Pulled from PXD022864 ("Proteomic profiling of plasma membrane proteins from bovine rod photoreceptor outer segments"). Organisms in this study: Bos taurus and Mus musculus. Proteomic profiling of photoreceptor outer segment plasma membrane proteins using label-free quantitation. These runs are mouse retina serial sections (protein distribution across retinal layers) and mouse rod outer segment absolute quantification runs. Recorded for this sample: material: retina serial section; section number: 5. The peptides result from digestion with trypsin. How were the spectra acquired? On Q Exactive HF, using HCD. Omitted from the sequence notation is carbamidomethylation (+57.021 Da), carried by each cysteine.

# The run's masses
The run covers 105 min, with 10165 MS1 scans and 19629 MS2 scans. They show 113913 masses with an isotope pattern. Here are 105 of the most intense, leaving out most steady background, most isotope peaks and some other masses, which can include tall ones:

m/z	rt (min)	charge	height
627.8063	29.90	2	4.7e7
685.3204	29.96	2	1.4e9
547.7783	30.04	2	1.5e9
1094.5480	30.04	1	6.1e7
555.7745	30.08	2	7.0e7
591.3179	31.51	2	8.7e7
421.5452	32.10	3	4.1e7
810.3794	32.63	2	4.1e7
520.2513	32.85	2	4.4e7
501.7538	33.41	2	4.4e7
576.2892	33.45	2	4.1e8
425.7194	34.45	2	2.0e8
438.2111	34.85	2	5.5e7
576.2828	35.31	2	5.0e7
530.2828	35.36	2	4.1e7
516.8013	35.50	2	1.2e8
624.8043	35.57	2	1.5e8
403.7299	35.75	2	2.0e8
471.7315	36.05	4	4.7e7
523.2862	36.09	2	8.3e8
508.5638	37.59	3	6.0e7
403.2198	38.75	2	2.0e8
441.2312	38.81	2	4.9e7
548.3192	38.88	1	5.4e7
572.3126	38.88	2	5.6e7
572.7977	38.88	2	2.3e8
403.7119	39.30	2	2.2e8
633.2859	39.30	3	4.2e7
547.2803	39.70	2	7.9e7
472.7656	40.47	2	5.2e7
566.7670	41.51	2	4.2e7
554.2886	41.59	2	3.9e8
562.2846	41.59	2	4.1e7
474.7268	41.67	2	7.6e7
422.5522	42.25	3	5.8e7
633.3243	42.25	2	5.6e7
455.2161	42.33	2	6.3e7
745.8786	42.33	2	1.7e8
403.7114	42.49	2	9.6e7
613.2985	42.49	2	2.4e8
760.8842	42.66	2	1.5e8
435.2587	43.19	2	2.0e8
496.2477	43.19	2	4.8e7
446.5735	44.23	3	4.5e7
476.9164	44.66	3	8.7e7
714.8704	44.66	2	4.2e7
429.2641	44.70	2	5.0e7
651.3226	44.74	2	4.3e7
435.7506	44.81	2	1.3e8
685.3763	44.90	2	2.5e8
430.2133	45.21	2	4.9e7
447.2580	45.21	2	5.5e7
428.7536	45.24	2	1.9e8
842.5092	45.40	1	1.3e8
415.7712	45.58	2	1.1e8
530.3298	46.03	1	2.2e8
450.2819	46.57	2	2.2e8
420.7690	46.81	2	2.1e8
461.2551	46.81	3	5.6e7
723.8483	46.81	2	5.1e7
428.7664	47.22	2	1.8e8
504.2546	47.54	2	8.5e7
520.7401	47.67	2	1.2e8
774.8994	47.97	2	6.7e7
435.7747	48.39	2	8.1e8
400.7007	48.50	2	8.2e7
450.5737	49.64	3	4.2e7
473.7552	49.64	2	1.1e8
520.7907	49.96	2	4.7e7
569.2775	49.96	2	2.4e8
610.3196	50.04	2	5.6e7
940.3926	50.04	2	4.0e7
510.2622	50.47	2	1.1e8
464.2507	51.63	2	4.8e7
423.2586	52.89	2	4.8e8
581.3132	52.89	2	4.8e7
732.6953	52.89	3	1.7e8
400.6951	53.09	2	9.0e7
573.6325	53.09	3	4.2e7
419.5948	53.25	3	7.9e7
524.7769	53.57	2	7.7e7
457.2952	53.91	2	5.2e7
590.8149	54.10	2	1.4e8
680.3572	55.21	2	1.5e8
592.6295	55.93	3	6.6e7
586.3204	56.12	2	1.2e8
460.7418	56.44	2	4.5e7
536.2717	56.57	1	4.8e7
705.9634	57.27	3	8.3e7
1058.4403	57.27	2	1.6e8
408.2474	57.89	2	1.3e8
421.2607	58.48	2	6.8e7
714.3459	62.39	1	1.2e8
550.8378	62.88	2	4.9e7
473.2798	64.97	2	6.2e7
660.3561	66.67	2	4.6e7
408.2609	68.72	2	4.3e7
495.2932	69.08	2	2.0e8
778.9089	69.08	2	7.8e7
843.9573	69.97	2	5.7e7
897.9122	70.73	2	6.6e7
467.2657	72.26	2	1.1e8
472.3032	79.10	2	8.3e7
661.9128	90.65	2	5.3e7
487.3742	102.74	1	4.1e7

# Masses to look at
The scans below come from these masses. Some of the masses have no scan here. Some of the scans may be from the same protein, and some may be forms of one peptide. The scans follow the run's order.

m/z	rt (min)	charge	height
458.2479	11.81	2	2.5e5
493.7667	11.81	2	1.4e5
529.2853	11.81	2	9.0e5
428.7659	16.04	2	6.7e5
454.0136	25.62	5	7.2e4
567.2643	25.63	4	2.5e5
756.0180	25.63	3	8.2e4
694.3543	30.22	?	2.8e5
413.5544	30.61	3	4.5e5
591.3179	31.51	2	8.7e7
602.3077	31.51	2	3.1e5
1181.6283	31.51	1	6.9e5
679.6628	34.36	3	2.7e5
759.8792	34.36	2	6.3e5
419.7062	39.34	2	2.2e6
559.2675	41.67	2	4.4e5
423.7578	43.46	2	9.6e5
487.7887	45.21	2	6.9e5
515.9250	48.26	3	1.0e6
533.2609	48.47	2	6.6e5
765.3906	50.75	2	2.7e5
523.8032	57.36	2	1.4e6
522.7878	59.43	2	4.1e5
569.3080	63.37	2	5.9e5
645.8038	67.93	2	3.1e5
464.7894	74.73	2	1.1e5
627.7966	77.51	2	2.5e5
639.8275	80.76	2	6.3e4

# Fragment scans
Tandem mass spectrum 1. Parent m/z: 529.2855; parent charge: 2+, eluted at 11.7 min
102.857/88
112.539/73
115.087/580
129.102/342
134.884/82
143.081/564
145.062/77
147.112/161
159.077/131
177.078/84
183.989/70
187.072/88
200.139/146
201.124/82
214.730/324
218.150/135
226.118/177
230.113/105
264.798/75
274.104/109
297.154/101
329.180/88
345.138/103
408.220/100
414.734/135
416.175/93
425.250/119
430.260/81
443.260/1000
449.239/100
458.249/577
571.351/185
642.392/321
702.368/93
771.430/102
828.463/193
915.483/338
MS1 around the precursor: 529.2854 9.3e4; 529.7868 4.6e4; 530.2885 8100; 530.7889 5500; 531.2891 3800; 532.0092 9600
Best match: AASGEAKPQAK [0.99]
From: Histone H1.2 (H1-2, P15864)
Marked peaks: 147.112 y1 | 218.150 y2 | 443.260 y4 | 571.351 y5 | 642.392 y6 | 771.430 y7 | 828.463 y8 | 414.734 y8++ | 915.483 y9 | 458.249 y9++ | 143.081 b2 | 230.113 b3 | 416.175 b5 | 129.102 y1-H2O | 200.139 y2-H2O | 201.124 y2-NH3 | 329.180 y3-NH3 | 425.250 y4-H2O | 449.239 y9-H2O++ | 115.087 a2 | 145.062 int SG | 159.077 int AS | 187.072 int GE | 226.118 int PQ | 274.104 int SGE | 297.154 int PQA | 345.138 int ASGE

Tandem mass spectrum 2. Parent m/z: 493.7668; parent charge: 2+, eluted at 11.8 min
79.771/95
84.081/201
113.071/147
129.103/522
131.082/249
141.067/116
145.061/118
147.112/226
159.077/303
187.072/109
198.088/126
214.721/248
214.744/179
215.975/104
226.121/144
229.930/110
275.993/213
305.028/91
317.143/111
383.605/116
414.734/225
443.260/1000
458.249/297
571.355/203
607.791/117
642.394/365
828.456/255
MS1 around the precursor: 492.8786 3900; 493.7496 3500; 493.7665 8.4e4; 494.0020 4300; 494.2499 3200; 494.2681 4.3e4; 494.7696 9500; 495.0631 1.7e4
Relative to scan 1, this peptide measures about 71.04 Da lighter. The two peak together, so the shorter may have broken off the longer in the ion source. Shared peaks include that scan's y1, y4, y5, y6, y8, y8++ and y9++. Shifted by that mass: that scan's b3 to 159.077 (b2 here).
Best match: ASGEAKPQAK [0.99]
From: Histone H1.2 (H1-2, P15864)
Marked peaks: 147.112 y1 | 443.260 y4 | 571.355 y5 | 642.394 y6 | 828.456 y8 | 414.734 y8++ | 458.249 y9++ | 159.077 b2 | 129.103 y1-H2O | 141.067 b2-H2O | 198.088 b3-H2O | 131.082 a2 | 145.061 int SG | 187.072 int GE | 226.121 int PQ | 84.081 imm(K-NH3)

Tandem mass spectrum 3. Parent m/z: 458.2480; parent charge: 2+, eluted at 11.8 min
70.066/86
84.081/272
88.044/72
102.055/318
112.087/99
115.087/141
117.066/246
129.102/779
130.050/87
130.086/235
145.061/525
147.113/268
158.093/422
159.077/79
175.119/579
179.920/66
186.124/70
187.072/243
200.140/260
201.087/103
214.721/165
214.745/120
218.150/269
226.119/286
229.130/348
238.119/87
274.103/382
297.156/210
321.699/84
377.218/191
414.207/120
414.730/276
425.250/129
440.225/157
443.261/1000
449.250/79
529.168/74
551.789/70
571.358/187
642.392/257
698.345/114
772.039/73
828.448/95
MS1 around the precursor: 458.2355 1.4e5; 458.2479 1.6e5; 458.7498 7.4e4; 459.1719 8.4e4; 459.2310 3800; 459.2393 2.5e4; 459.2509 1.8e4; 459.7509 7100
Compared with scan 2, this peptide measures about 71.04 Da lighter. The two peak together, so the shorter may have broken off the longer in the ion source. Recurring here: that scan's y1, y4, y5, y6, y8 and y8++.
Best match: SGEAKPQAK [0.99]
From: Histone H1.2 (H1-2, P15864)
Marked peaks: 147.113 y1 | 218.150 y2 | 443.261 y4 | 571.358 y5 | 642.392 y6 | 321.699 y6++ | 828.448 y8 | 414.730 y8++ | 145.061 b2 | 274.103 b3 | 698.345 b7 | 129.102 y1-H2O | 130.086 y1-NH3 | 200.140 y2-H2O | 425.250 y4-H2O | 377.218 y7-H2O++ | 117.066 a2 | 159.077 int GE-CO | 187.072 int GE | 201.087 int EA | 226.119 int PQ | 297.156 int PQA | 70.066 imm(P) | 84.081 imm(K-NH3) | 102.055 imm(E)

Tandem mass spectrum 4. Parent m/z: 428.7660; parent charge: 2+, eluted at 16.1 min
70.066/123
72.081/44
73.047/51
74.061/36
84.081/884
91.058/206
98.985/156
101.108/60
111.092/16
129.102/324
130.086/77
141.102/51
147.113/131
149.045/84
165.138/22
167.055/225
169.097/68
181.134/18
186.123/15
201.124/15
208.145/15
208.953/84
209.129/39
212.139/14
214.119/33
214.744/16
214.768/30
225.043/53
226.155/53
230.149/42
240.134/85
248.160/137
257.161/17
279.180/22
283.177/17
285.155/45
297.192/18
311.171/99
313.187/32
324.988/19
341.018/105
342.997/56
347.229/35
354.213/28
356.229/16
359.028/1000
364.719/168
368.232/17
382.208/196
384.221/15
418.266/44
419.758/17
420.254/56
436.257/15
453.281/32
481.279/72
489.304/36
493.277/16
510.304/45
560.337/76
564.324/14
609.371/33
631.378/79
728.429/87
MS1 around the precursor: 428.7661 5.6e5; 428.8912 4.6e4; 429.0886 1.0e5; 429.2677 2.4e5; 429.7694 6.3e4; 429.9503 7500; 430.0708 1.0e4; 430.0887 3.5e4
Best match: KPAAAAVTK [0.99]
From: Histone H1.2 (H1-2, P15864)
Marked peaks: 147.113 y1 | 248.160 y2 | 347.229 y3 | 418.266 y4 | 489.304 y5 | 560.337 y6 | 631.378 y7 | 728.429 y8 | 364.719 y8++ | 226.155 b2 | 297.192 b3 | 368.232 b4 | 510.304 b6 | 609.371 b7 | 129.102 y1-H2O | 130.086 y1-NH3 | 230.149 y2-H2O | 201.124 y4-NH3++ | 208.145 b2-H2O | 209.129 b2-NH3 | 279.180 b3-H2O | 493.277 b6-NH3 | 101.108 a1 | 419.758 precursor-H2O++ | 420.254 precursor-NH3++ | 214.119 int AAA | 240.134 int PAA | 285.155 int AAAA | 311.171 int PAAA | 313.187 int AAAV | 382.208 int PAAAA | 481.279 int PAAAAV | 70.066 imm(P) | 72.081 imm(V) | 74.061 imm(T) | 84.081 imm(K-NH3)

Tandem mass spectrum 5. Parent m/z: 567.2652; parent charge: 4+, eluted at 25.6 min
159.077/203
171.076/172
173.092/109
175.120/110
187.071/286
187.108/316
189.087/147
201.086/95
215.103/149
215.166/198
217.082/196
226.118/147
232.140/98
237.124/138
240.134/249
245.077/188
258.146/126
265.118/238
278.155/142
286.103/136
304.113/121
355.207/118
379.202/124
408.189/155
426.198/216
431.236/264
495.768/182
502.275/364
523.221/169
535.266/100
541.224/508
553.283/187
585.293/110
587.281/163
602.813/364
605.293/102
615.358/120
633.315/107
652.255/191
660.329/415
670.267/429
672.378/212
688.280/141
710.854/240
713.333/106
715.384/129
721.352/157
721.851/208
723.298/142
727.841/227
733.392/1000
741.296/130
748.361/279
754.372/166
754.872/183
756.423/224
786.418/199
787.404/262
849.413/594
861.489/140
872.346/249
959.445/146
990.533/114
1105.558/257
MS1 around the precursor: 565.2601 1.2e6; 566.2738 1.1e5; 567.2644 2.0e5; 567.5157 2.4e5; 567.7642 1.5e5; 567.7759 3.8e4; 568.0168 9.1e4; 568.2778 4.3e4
Best match: EGKEDEASTDVDEKPKETMK [0.99]
From: Monocarboxylate transporter 1 (Slc16a1, P53986)
Marked peaks: 278.155 y2 | 379.202 y3 | 733.392 y6 | 861.489 y7 | 990.533 y8 | 495.768 y8++ | 1105.558 y9 | 553.283 y9++ | 602.813 y10++ | 660.329 y11++ | 710.854 y12++ | 754.372 y13++ | 187.071 b2 | 688.280 b6 | 715.384 y6-H2O | 426.198 b4-H2O | 541.224 b5-H2O | 670.267 b6-H2O | 159.077 a2 | 286.103 int STD-H2O | 304.113 int STD | 754.872 y13++ iso1
Probably co-isolated: AEM[Oxidation]NGLAAQGR, charge 2, m/z 567.27; its peaks: 175.120 y1 | 201.086 b2 | 232.140 y2 | 431.236 y4 | 502.275 y5 | 615.358 y6 | 672.378 y7

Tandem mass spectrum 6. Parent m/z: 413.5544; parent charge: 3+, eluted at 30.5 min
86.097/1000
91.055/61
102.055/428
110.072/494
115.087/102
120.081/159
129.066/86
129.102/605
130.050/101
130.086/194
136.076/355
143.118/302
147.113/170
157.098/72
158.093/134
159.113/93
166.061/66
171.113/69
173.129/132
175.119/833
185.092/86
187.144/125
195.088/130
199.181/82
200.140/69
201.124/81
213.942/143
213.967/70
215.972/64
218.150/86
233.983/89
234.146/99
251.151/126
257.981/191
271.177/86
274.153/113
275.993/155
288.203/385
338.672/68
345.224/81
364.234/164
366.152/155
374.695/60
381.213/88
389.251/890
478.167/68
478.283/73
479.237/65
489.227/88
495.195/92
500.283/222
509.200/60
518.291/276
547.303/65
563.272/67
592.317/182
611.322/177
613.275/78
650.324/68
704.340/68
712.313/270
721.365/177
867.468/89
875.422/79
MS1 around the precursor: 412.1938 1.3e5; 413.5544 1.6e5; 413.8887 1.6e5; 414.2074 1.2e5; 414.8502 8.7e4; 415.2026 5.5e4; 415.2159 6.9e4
Best match: LIHGGNEETLR [0.99]
From: Carnitine O-palmitoyltransferase 2, mitochondrial (Cpt2, P52825)
Marked peaks: 175.119 y1 | 288.203 y2 | 389.251 y3 | 518.291 y4 | 875.422 y8 | 364.234 b3 | 592.317 b6 | 721.365 b7 | 158.093 y1-NH3 | 271.177 y2-NH3 | 500.283 y4-H2O | 704.340 b7-NH3 | 199.181 a2 | 195.088 int HG | 251.151 int IH | 366.152 int HGGN | 86.097 imm(L/I) | 102.055 imm(E) | 110.072 imm(H)

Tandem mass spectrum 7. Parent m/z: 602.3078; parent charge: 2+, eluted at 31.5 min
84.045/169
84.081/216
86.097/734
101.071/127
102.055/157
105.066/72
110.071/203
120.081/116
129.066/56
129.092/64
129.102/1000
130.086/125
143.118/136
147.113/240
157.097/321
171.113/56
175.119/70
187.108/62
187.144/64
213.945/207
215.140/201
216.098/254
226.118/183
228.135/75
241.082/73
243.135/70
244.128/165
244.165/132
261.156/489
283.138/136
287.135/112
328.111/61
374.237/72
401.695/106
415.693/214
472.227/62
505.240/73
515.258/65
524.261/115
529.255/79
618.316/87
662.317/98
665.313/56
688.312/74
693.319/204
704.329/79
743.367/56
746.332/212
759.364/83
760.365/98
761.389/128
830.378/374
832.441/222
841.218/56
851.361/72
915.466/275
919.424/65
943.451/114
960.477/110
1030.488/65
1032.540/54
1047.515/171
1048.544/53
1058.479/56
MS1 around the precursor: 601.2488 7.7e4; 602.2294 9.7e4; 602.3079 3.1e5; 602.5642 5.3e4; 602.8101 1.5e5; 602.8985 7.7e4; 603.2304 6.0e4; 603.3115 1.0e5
Best match: GVSQAVEHINK plus a sodium ion in place of a proton (+21.982 Da), site not determined [0.90]
From: Alpha-enolase (Eno1, P17182)
Marked peaks: 147.113 y1 | 261.156 y2 | 374.237 y3 | 662.317 y5 | 761.389 y6 | 832.441 y7 | 960.477 y8 | 1047.515 y9 | 524.261 y9++ | 157.097 b2 | 244.128 b3 | 693.319 b7 | 830.378 b8 | 415.693 b8++ | 943.451 b9 | 472.227 b9++ | 529.255 b10++ | 130.086 y1-NH3 | 743.367 y6-H2O | 1030.488 y9-NH3 | 515.258 y9-H2O++ | 226.118 b3-H2O | 129.102 a2 | 915.466 a9 | 143.118 int AV-CO | 171.113 int AV | 187.108 int VS | 216.098 int SQ | 228.135 int IN | 287.135 int SQA | 84.045 imm(Q-NH3) | 84.081 imm(K-NH3) | 86.097 imm(L/I) | 101.071 imm(Q) | 110.071 imm(H)

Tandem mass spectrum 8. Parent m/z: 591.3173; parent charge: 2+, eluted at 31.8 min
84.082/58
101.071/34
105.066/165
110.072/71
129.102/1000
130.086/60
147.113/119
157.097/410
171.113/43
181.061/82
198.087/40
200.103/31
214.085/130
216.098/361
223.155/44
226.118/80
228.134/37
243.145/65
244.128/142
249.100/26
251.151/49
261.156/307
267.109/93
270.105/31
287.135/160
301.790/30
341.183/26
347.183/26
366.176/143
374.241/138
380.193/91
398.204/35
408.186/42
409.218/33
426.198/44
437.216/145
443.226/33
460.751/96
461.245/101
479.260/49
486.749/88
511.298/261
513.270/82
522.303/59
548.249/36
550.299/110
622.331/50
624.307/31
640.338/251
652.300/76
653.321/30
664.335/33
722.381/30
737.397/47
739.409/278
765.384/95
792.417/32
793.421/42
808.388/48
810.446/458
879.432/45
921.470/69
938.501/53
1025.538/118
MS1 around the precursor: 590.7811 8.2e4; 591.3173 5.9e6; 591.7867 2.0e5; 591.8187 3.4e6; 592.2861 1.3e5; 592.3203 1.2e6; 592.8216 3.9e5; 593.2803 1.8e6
Relative to scan 7, the neutral mass is about 21.98 Da lighter. Recurring here: that scan's b2, b3, y1, y2 and y3. Moved by the same mass, divided by the ion's charge: scan 7's b8 to 808.388, b9 to 921.470, b9++ to 461.245, y5 to 640.338, y6 to 739.409.
Best match: GVSQAVEHINK [0.99]
From: Alpha-enolase (Eno1, P17182)
Marked peaks: 147.113 y1 | 261.156 y2 | 374.241 y3 | 511.298 y4 | 640.338 y5 | 739.409 y6 | 810.446 y7 | 938.501 y8 | 1025.538 y9 | 513.270 y9++ | 157.097 b2 | 244.128 b3 | 443.226 b5 | 808.388 b8 | 921.470 b9 | 461.245 b9++ | 130.086 y1-NH3 | 243.145 y2-H2O | 622.331 y5-H2O | 722.381 y6-NH3 | 793.421 y7-NH3 | 460.751 y8-H2O++ | 226.118 b3-H2O | 426.198 b5-NH3 | 653.321 b7-H2O | 129.102 a2 | 171.113 int AV | 198.087 int SQ-H2O | 200.103 int QA | 216.098 int SQ | 223.155 int HI-CO | 228.134 int IN | 249.100 int EH-H2O | 251.151 int HI | 267.109 int EH | 287.135 int SQA | 366.176 int VEH | 380.193 int EHI | 437.216 int AVEH | 479.260 int VEHI | 84.082 imm(K-NH3) | 101.071 imm(Q) | 110.072 imm(H)

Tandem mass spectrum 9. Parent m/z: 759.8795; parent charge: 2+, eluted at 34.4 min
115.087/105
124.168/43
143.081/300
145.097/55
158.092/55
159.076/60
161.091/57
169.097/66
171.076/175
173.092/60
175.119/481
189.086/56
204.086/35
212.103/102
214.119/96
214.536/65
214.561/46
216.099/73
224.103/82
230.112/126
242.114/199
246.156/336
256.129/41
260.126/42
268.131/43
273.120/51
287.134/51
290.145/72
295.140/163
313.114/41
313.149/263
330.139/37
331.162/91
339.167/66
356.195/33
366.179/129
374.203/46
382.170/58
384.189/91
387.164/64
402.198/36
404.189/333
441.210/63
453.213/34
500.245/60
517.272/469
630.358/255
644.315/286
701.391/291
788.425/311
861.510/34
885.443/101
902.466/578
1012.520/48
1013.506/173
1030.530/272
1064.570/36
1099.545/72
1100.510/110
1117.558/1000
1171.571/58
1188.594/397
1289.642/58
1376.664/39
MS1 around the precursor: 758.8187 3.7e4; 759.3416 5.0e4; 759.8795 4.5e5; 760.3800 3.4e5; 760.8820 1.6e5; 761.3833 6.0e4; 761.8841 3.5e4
Best match: AASTASQNSAIINDR [0.99]
From: Cyclic nucleotide-gated channel beta-1 (Cngb1, E1AZ71)
Marked peaks: 175.119 y1 | 290.145 y2 | 404.189 y3 | 517.272 y4 | 630.358 y5 | 701.391 y6 | 788.425 y7 | 902.466 y8 | 1030.530 y9 | 1117.558 y10 | 1188.594 y11 | 1289.642 y12 | 1376.664 y13 | 143.081 b2 | 230.112 b3 | 331.162 b4 | 402.198 b5 | 158.092 y1-NH3 | 273.120 y2-NH3 | 387.164 y3-NH3 | 500.245 y4-NH3 | 885.443 y8-NH3 | 1012.520 y9-H2O | 1013.506 y9-NH3 | 1099.545 y10-H2O | 1171.571 y11-NH3 | 212.103 b3-H2O | 313.149 b4-H2O | 384.189 b5-H2O | 115.087 a2 | 374.203 a5 | 145.097 int TA-CO | 159.076 int AS | 161.091 int ST-CO | 171.076 int ST-H2O | 173.092 int TA | 189.086 int ST | 216.099 int SQ | 287.134 int ASQ | 330.139 int SQN

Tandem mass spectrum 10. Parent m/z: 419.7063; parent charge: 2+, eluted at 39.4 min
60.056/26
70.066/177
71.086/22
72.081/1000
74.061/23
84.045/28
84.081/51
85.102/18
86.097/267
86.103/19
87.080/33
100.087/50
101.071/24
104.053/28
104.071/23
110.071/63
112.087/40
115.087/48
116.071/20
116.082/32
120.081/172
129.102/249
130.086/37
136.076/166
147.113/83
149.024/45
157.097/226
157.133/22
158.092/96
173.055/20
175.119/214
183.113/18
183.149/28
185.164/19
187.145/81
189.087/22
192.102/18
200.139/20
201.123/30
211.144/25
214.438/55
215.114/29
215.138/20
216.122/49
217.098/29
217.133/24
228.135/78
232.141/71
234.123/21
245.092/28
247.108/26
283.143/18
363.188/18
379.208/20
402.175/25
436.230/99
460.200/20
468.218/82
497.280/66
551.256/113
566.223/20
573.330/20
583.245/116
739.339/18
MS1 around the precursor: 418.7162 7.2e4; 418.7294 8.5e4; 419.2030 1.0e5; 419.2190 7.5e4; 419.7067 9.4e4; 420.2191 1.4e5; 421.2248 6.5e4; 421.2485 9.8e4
Best match: unidentified

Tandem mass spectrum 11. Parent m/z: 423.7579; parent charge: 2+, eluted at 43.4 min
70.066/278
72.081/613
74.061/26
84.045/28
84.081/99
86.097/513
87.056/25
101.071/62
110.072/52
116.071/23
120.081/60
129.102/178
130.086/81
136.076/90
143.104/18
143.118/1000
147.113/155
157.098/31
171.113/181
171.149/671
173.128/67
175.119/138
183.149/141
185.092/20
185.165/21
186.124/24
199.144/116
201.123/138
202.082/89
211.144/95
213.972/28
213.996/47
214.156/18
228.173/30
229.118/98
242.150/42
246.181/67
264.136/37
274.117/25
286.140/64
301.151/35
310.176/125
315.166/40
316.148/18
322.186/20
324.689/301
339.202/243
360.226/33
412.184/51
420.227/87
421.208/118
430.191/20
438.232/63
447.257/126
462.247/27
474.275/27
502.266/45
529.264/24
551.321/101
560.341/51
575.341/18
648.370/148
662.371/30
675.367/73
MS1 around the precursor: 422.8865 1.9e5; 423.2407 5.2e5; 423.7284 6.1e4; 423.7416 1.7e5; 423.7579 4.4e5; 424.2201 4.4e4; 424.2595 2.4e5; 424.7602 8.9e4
Best match: VVPLQYK [0.98]
From: Beta-galactosidase-1-like protein 2 (Glb1l2, Q3UPY5)
Marked peaks: 147.113 y1 | 310.176 y2 | 438.232 y3 | 551.321 y4 | 648.370 y5 | 324.689 y5++ | 199.144 b2 | 129.102 y1-H2O | 130.086 y1-NH3 | 421.208 y3-NH3 | 171.149 a2 | 183.149 int PL-CO | 211.144 int PL | 214.156 int LQ-CO | 242.150 int LQ | 339.202 int PLQ | 502.266 int PLQY | 70.066 imm(P) | 72.081 imm(V) | 84.045 imm(Q-NH3) | 84.081 imm(K-NH3) | 86.097 imm(L/I) | 101.071 imm(Q) | 136.076 imm(Y)

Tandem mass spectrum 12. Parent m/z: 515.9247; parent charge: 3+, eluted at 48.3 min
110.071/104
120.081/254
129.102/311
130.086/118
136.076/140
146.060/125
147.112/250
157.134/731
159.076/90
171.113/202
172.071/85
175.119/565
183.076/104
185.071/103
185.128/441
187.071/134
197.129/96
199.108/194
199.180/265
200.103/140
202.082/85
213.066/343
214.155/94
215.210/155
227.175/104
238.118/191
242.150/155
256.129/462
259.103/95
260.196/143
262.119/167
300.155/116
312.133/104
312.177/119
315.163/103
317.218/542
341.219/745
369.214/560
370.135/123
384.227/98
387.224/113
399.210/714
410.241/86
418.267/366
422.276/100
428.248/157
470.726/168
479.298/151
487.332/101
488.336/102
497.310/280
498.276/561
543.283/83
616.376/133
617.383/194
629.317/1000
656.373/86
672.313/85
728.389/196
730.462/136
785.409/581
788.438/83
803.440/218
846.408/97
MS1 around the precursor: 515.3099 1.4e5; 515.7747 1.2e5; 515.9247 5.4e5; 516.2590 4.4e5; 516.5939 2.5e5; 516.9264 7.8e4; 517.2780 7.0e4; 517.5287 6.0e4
Best match: LAQSNGW[Trp->Kynurenin]GVMVSHR [0.80]; anything else [0.20]
From: Alpha-enolase (Eno1, P17182) (or a close relative), if the peptide is right
Marked peaks: 175.119 y1 | 312.177 y2 | 399.210 y3 | 498.276 y4 | 629.317 y5 | 315.163 y5++ | 728.389 y6 | 785.409 y7 | 185.128 b2 | 672.313 y12-H2O++ | 157.134 a2 | 259.103 int SNG | 110.071 imm(H)

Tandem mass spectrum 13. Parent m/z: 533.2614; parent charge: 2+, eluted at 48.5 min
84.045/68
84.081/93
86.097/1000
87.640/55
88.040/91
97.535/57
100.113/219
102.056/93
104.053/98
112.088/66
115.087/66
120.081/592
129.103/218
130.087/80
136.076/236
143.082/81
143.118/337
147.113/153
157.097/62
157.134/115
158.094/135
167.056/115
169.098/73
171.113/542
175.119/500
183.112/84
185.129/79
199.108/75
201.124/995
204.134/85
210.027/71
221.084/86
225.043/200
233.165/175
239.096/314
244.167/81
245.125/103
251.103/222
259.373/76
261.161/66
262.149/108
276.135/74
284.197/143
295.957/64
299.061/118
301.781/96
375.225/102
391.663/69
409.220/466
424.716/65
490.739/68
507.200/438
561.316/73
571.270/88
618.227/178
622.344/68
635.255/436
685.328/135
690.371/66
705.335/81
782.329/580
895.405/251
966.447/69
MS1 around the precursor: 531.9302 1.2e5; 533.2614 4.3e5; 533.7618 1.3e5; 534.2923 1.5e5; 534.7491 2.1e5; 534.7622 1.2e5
Best match: VALFQGCDR [0.99]
From: Cyclic nucleotide-gated channel beta-1 (Cngb1, E1AZ71)
Marked peaks: 175.119 y1 | 507.200 y4 | 635.255 y5 | 782.329 y6 | 391.663 y6++ | 895.405 y7 | 966.447 y8 | 171.113 b2 | 284.197 b3 | 158.094 y1-NH3 | 618.227 y5-NH3 | 143.118 a2 | 157.134 int AL-CO | 185.129 int AL | 233.165 int LF-CO | 261.161 int LF | 276.135 int FQ | 84.045 imm(Q-NH3) | 86.097 imm(L/I) | 88.040 imm(D) | 112.088 imm(R-NH3) | 120.081 imm(F)

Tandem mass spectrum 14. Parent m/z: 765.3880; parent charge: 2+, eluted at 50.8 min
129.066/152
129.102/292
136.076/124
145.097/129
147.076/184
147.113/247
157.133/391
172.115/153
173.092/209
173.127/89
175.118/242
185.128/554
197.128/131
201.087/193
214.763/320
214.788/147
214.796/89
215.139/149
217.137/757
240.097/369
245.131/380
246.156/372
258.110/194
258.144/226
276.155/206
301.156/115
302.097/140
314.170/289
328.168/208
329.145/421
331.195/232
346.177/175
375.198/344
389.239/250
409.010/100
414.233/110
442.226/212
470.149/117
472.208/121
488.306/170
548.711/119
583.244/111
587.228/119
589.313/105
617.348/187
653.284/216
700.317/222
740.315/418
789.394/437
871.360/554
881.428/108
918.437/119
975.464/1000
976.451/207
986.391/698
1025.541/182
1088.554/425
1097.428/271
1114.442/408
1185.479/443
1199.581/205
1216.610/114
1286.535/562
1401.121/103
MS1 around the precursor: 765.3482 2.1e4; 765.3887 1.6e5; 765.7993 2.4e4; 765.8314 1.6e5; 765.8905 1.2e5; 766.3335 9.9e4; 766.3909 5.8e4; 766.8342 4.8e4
Best match: IAEQLGEGDEVIEK [0.99]
From: Phosphomannomutase 1 (Pmm1, O35621)
Marked peaks: 147.113 y1 | 276.155 y2 | 389.239 y3 | 488.306 y4 | 617.348 y5 | 789.394 y7 | 918.437 y8 | 975.464 y9 | 1088.554 y10 | 1216.610 y11 | 185.128 b2 | 314.170 b3 | 442.226 b4 | 129.102 y1-H2O | 258.144 y2-H2O | 1199.581 y11-NH3 | 157.133 a2 | 414.233 a4 | 302.097 int EGD | 329.145 int AEQ
Probably co-isolated: MLTAQDMSYDEAR, charge 2, m/z 765.83; its peaks: 175.118 y1 | 245.131 b2 | 246.156 y2 | 346.177 b3 | 375.198 y3 | 653.284 y5 | 740.315 y6 | 871.360 y7 | 986.391 y8 | 1114.442 y9 | 1185.479 y10 | 1286.535 y11

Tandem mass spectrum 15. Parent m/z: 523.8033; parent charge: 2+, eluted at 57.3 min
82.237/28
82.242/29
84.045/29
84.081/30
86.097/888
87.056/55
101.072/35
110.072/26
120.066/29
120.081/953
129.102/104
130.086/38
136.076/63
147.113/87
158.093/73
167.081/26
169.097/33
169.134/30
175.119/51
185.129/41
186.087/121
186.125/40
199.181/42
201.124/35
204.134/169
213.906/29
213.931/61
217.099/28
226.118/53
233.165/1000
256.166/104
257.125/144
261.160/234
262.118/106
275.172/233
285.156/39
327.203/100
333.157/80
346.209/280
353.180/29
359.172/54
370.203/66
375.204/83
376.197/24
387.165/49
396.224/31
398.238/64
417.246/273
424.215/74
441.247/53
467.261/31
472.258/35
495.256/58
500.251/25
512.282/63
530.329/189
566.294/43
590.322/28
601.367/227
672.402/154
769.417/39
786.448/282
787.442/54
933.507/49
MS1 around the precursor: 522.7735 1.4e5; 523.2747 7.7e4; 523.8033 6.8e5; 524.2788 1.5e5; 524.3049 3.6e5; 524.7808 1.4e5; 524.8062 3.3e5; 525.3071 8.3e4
Best match: LFNAALAAAGK [0.99]
From: Cyclic nucleotide-gated channel beta-1 (Cngb1, E1AZ71)
Marked peaks: 147.113 y1 | 204.134 y2 | 275.172 y3 | 346.209 y4 | 417.246 y5 | 530.329 y6 | 601.367 y7 | 672.402 y8 | 786.448 y9 | 933.507 y10 | 467.261 y10++ | 261.160 b2 | 375.204 b3 | 129.102 y1-H2O | 130.086 y1-NH3 | 186.125 y2-H2O | 769.417 y9-NH3 | 500.251 b5-NH3 | 233.165 a2 | 158.093 int NA-CO | 185.129 int AL | 186.087 int NA | 256.166 int AAL | 257.125 int NAA | 262.118 int FN | 327.203 int AALA | 333.157 int FNA | 84.081 imm(K-NH3) | 86.097 imm(L/I) | 87.056 imm(N) | 120.081 imm(F)

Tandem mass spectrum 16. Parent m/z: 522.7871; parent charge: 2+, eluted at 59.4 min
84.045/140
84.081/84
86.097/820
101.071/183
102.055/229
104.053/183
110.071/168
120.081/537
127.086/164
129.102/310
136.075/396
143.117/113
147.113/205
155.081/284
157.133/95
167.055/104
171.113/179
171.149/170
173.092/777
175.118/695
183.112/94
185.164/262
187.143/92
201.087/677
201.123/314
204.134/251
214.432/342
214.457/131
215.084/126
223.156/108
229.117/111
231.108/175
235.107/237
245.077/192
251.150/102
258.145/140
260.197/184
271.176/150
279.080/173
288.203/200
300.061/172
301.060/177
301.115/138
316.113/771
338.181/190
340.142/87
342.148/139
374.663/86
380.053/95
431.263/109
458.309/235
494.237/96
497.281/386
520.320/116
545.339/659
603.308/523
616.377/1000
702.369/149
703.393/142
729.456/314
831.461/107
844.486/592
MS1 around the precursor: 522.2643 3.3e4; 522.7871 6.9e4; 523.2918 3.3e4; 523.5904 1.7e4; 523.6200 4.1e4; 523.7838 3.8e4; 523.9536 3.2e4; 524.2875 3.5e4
Best match: AEDLASGILR [0.99]
From: ATPase family, AAA domain containing 2B (Atad2b, E9Q166)
Marked peaks: 175.118 y1 | 288.203 y2 | 458.309 y4 | 545.339 y5 | 616.377 y6 | 729.456 y7 | 844.486 y8 | 201.087 b2 | 316.113 b3 | 271.176 y2-NH3 | 173.092 a2 | 143.117 int GI-CO | 171.113 int GI | 201.123 int DL-CO | 229.117 int DL | 245.077 int ED | 258.145 int SGI | 84.045 imm(E-H2O) | 86.097 imm(L/I) | 102.055 imm(E)

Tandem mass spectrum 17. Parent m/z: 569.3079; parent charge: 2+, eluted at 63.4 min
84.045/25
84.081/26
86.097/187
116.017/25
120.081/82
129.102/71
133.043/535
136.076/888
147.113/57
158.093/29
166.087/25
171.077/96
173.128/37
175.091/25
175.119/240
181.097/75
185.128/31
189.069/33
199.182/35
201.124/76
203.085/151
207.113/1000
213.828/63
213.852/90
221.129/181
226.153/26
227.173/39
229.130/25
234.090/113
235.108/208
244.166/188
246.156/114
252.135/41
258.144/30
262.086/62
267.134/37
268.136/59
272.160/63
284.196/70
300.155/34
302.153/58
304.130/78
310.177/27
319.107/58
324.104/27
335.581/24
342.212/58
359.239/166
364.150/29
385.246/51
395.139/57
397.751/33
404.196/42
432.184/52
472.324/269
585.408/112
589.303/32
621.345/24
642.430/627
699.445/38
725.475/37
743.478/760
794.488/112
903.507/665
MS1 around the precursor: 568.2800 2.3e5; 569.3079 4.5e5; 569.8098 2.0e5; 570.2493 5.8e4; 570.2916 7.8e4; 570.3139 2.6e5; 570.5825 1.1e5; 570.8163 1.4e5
Best match: AYCTGLLLAR [0.99]
From: Large ribosomal subunit protein uL18 (Rpl5, P47962)
Marked peaks: 175.119 y1 | 246.156 y2 | 359.239 y3 | 472.324 y4 | 585.408 y5 | 642.430 y6 | 743.478 y7 | 903.507 y8 | 235.108 b2 | 395.139 b3 | 158.093 y1-NH3 | 229.130 y2-NH3 | 342.212 y3-NH3 | 207.113 a2 | 185.128 int LA | 199.182 int LL-CO | 227.173 int LL | 234.090 int CT-CO | 262.086 int CT | 272.160 int TGL | 284.196 int GLL | 319.107 int CTG | 385.246 int TGLL | 86.097 imm(L/I) | 133.043 imm(C(cam)) | 136.076 imm(Y)

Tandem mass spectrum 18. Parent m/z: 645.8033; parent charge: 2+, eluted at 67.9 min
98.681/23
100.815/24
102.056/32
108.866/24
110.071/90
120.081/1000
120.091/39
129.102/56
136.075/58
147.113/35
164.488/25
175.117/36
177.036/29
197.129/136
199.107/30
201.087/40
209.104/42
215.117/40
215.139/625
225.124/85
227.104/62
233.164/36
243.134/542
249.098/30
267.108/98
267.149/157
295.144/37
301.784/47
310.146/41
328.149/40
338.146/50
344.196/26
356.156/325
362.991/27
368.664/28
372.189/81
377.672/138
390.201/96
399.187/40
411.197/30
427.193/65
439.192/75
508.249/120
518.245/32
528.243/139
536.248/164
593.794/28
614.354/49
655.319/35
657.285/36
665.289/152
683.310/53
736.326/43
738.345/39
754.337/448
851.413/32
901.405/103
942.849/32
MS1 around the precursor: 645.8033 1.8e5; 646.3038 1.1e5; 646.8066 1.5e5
Best match: ELFFPETAHEA [0.99]
From: Phosphomannomutase 1 (Pmm1, O35621)
Marked peaks: 356.156 y3 | 427.193 y4 | 528.243 y5 | 657.285 y6 | 754.337 y7 | 377.672 y7++ | 901.405 y8 | 243.134 b2 | 390.201 b3 | 201.087 y2-H2O | 338.146 y3-H2O | 736.326 y7-H2O | 368.664 y7-H2O++ | 225.124 b2-H2O | 372.189 b3-H2O | 102.056 a1 | 215.139 a2 | 199.107 int PE-CO | 209.104 int AH | 227.104 int PE | 249.098 int HE-H2O | 267.108 int HE | 267.149 int FF-CO | 295.144 int FF | 328.149 int PET | 399.187 int PETA | 439.192 int ETAH | 536.248 int PETAH | 665.289 int PETAHE | 110.071 imm(H) | 120.081 imm(F)

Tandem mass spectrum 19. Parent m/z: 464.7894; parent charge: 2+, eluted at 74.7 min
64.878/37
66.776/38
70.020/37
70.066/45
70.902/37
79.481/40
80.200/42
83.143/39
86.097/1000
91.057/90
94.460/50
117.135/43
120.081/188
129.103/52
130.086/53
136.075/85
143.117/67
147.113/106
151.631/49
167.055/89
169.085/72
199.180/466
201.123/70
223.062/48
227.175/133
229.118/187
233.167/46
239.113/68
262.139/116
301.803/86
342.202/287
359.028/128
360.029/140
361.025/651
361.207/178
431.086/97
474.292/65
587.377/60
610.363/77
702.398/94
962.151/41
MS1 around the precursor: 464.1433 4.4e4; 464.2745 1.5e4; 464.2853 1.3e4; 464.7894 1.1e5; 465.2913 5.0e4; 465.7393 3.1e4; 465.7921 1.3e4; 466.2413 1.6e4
Best match: LLDLLVDK [0.99]
From: ATPase family, AAA domain containing 2B (Atad2b, E9Q166)
Marked peaks: 147.113 y1 | 262.139 y2 | 361.207 y3 | 474.292 y4 | 587.377 y5 | 702.398 y6 | 227.175 b2 | 342.202 b3 | 129.103 y1-H2O | 130.086 y1-NH3 | 199.180 a2 | 201.123 int LD-CO | 229.118 int LD | 86.097 imm(L/I)

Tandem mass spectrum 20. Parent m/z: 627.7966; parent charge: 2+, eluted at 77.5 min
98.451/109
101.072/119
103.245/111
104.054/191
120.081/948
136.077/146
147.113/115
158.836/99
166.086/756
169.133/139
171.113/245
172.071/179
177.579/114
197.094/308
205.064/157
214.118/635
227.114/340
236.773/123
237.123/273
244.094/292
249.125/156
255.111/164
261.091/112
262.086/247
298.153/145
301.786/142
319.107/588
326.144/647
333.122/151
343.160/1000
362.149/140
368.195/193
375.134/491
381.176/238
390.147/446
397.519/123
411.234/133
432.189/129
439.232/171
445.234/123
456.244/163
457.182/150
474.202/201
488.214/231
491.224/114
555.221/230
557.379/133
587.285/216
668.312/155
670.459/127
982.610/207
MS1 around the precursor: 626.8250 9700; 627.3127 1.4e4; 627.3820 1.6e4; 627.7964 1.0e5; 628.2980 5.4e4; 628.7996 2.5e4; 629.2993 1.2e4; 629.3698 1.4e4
Best match: no reliable match

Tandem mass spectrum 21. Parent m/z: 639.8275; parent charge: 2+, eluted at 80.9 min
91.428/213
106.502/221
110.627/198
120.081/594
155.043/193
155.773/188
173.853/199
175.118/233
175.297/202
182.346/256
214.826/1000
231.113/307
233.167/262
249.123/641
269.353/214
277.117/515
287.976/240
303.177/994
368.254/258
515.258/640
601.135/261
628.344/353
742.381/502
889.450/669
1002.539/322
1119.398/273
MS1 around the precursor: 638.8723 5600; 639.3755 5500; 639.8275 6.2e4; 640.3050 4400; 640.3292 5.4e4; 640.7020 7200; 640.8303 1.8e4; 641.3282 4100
Best match: EFLFNLPDQR [0.99]
From: ATPase family, AAA domain containing 2B (Atad2b, E9Q166)
Marked peaks: 175.118 y1 | 303.177 y2 | 515.258 y4 | 628.344 y5 | 742.381 y6 | 889.450 y7 | 1002.539 y8 | 277.117 b2 | 249.123 a2 | 120.081 imm(F)

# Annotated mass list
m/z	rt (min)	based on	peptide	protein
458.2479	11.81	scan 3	SGEAKPQAK	H1-2
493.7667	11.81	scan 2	ASGEAKPQAK	H1-2
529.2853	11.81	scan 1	AASGEAKPQAK	H1-2
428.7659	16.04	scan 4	KPAAAAVTK	H1-2
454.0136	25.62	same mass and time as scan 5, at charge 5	EGKEDEASTDVDEKPKETMK	Slc16a1
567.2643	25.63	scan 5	EGKEDEASTDVDEKPKETMK	Slc16a1
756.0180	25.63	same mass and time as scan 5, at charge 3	EGKEDEASTDVDEKPKETMK	Slc16a1
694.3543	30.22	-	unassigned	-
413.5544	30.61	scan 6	LIHGGNEETLR	Cpt2
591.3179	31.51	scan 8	GVSQAVEHINK	Eno1
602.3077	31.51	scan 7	GVSQAVEHINK plus a sodium ion in place of a proton (+21.982 Da), site not determined	Eno1
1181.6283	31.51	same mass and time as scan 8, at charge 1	GVSQAVEHINK	Eno1
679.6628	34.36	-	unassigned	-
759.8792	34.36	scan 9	AASTASQNSAIINDR	Cngb1
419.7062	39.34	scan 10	unassigned	-
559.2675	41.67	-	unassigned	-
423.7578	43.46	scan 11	VVPLQYK	Glb1l2
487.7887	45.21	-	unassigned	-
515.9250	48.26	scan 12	LAQSNGW[Trp->Kynurenin]GVMVSHR (uncertain)	Eno1 (or a close relative), if the peptide is right
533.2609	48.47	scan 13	VALFQGCDR	Cngb1
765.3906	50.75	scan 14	IAEQLGEGDEVIEK	Pmm1
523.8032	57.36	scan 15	LFNAALAAAGK	Cngb1
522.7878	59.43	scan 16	AEDLASGILR	Atad2b
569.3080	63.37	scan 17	AYCTGLLLAR	Rpl5
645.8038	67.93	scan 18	ELFFPETAHEA	Pmm1
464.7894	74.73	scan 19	LLDLLVDK	Atad2b
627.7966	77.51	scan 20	unassigned	-
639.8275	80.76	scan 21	EFLFNLPDQR	Atad2b

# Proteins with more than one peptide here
- Scans 1, 2, 3 and 4: 4 peptides of Histone H1.2 (H1-2, P15864). These scans cover residues 111-121 and 160-168 of its 212 residues.
- Scans 9, 13 and 15: 3 peptides of Cyclic nucleotide-gated channel beta-1 (Cngb1, E1AZ71). These scans cover residues 629-643, 1036-1044 and 1184-1194 of its 1325 residues.
- Scans 14 and 18: 2 peptides of Phosphomannomutase 1 (Pmm1, O35621). These scans cover residues 59-72 and 252-262 of its 262 residues.
- Scans 16, 19 and 21: 3 peptides of ATPase family, AAA domain containing 2B (Atad2b, E9Q166). These scans cover residues 366-375, 566-575 and 1406-1413 of its 1460 residues.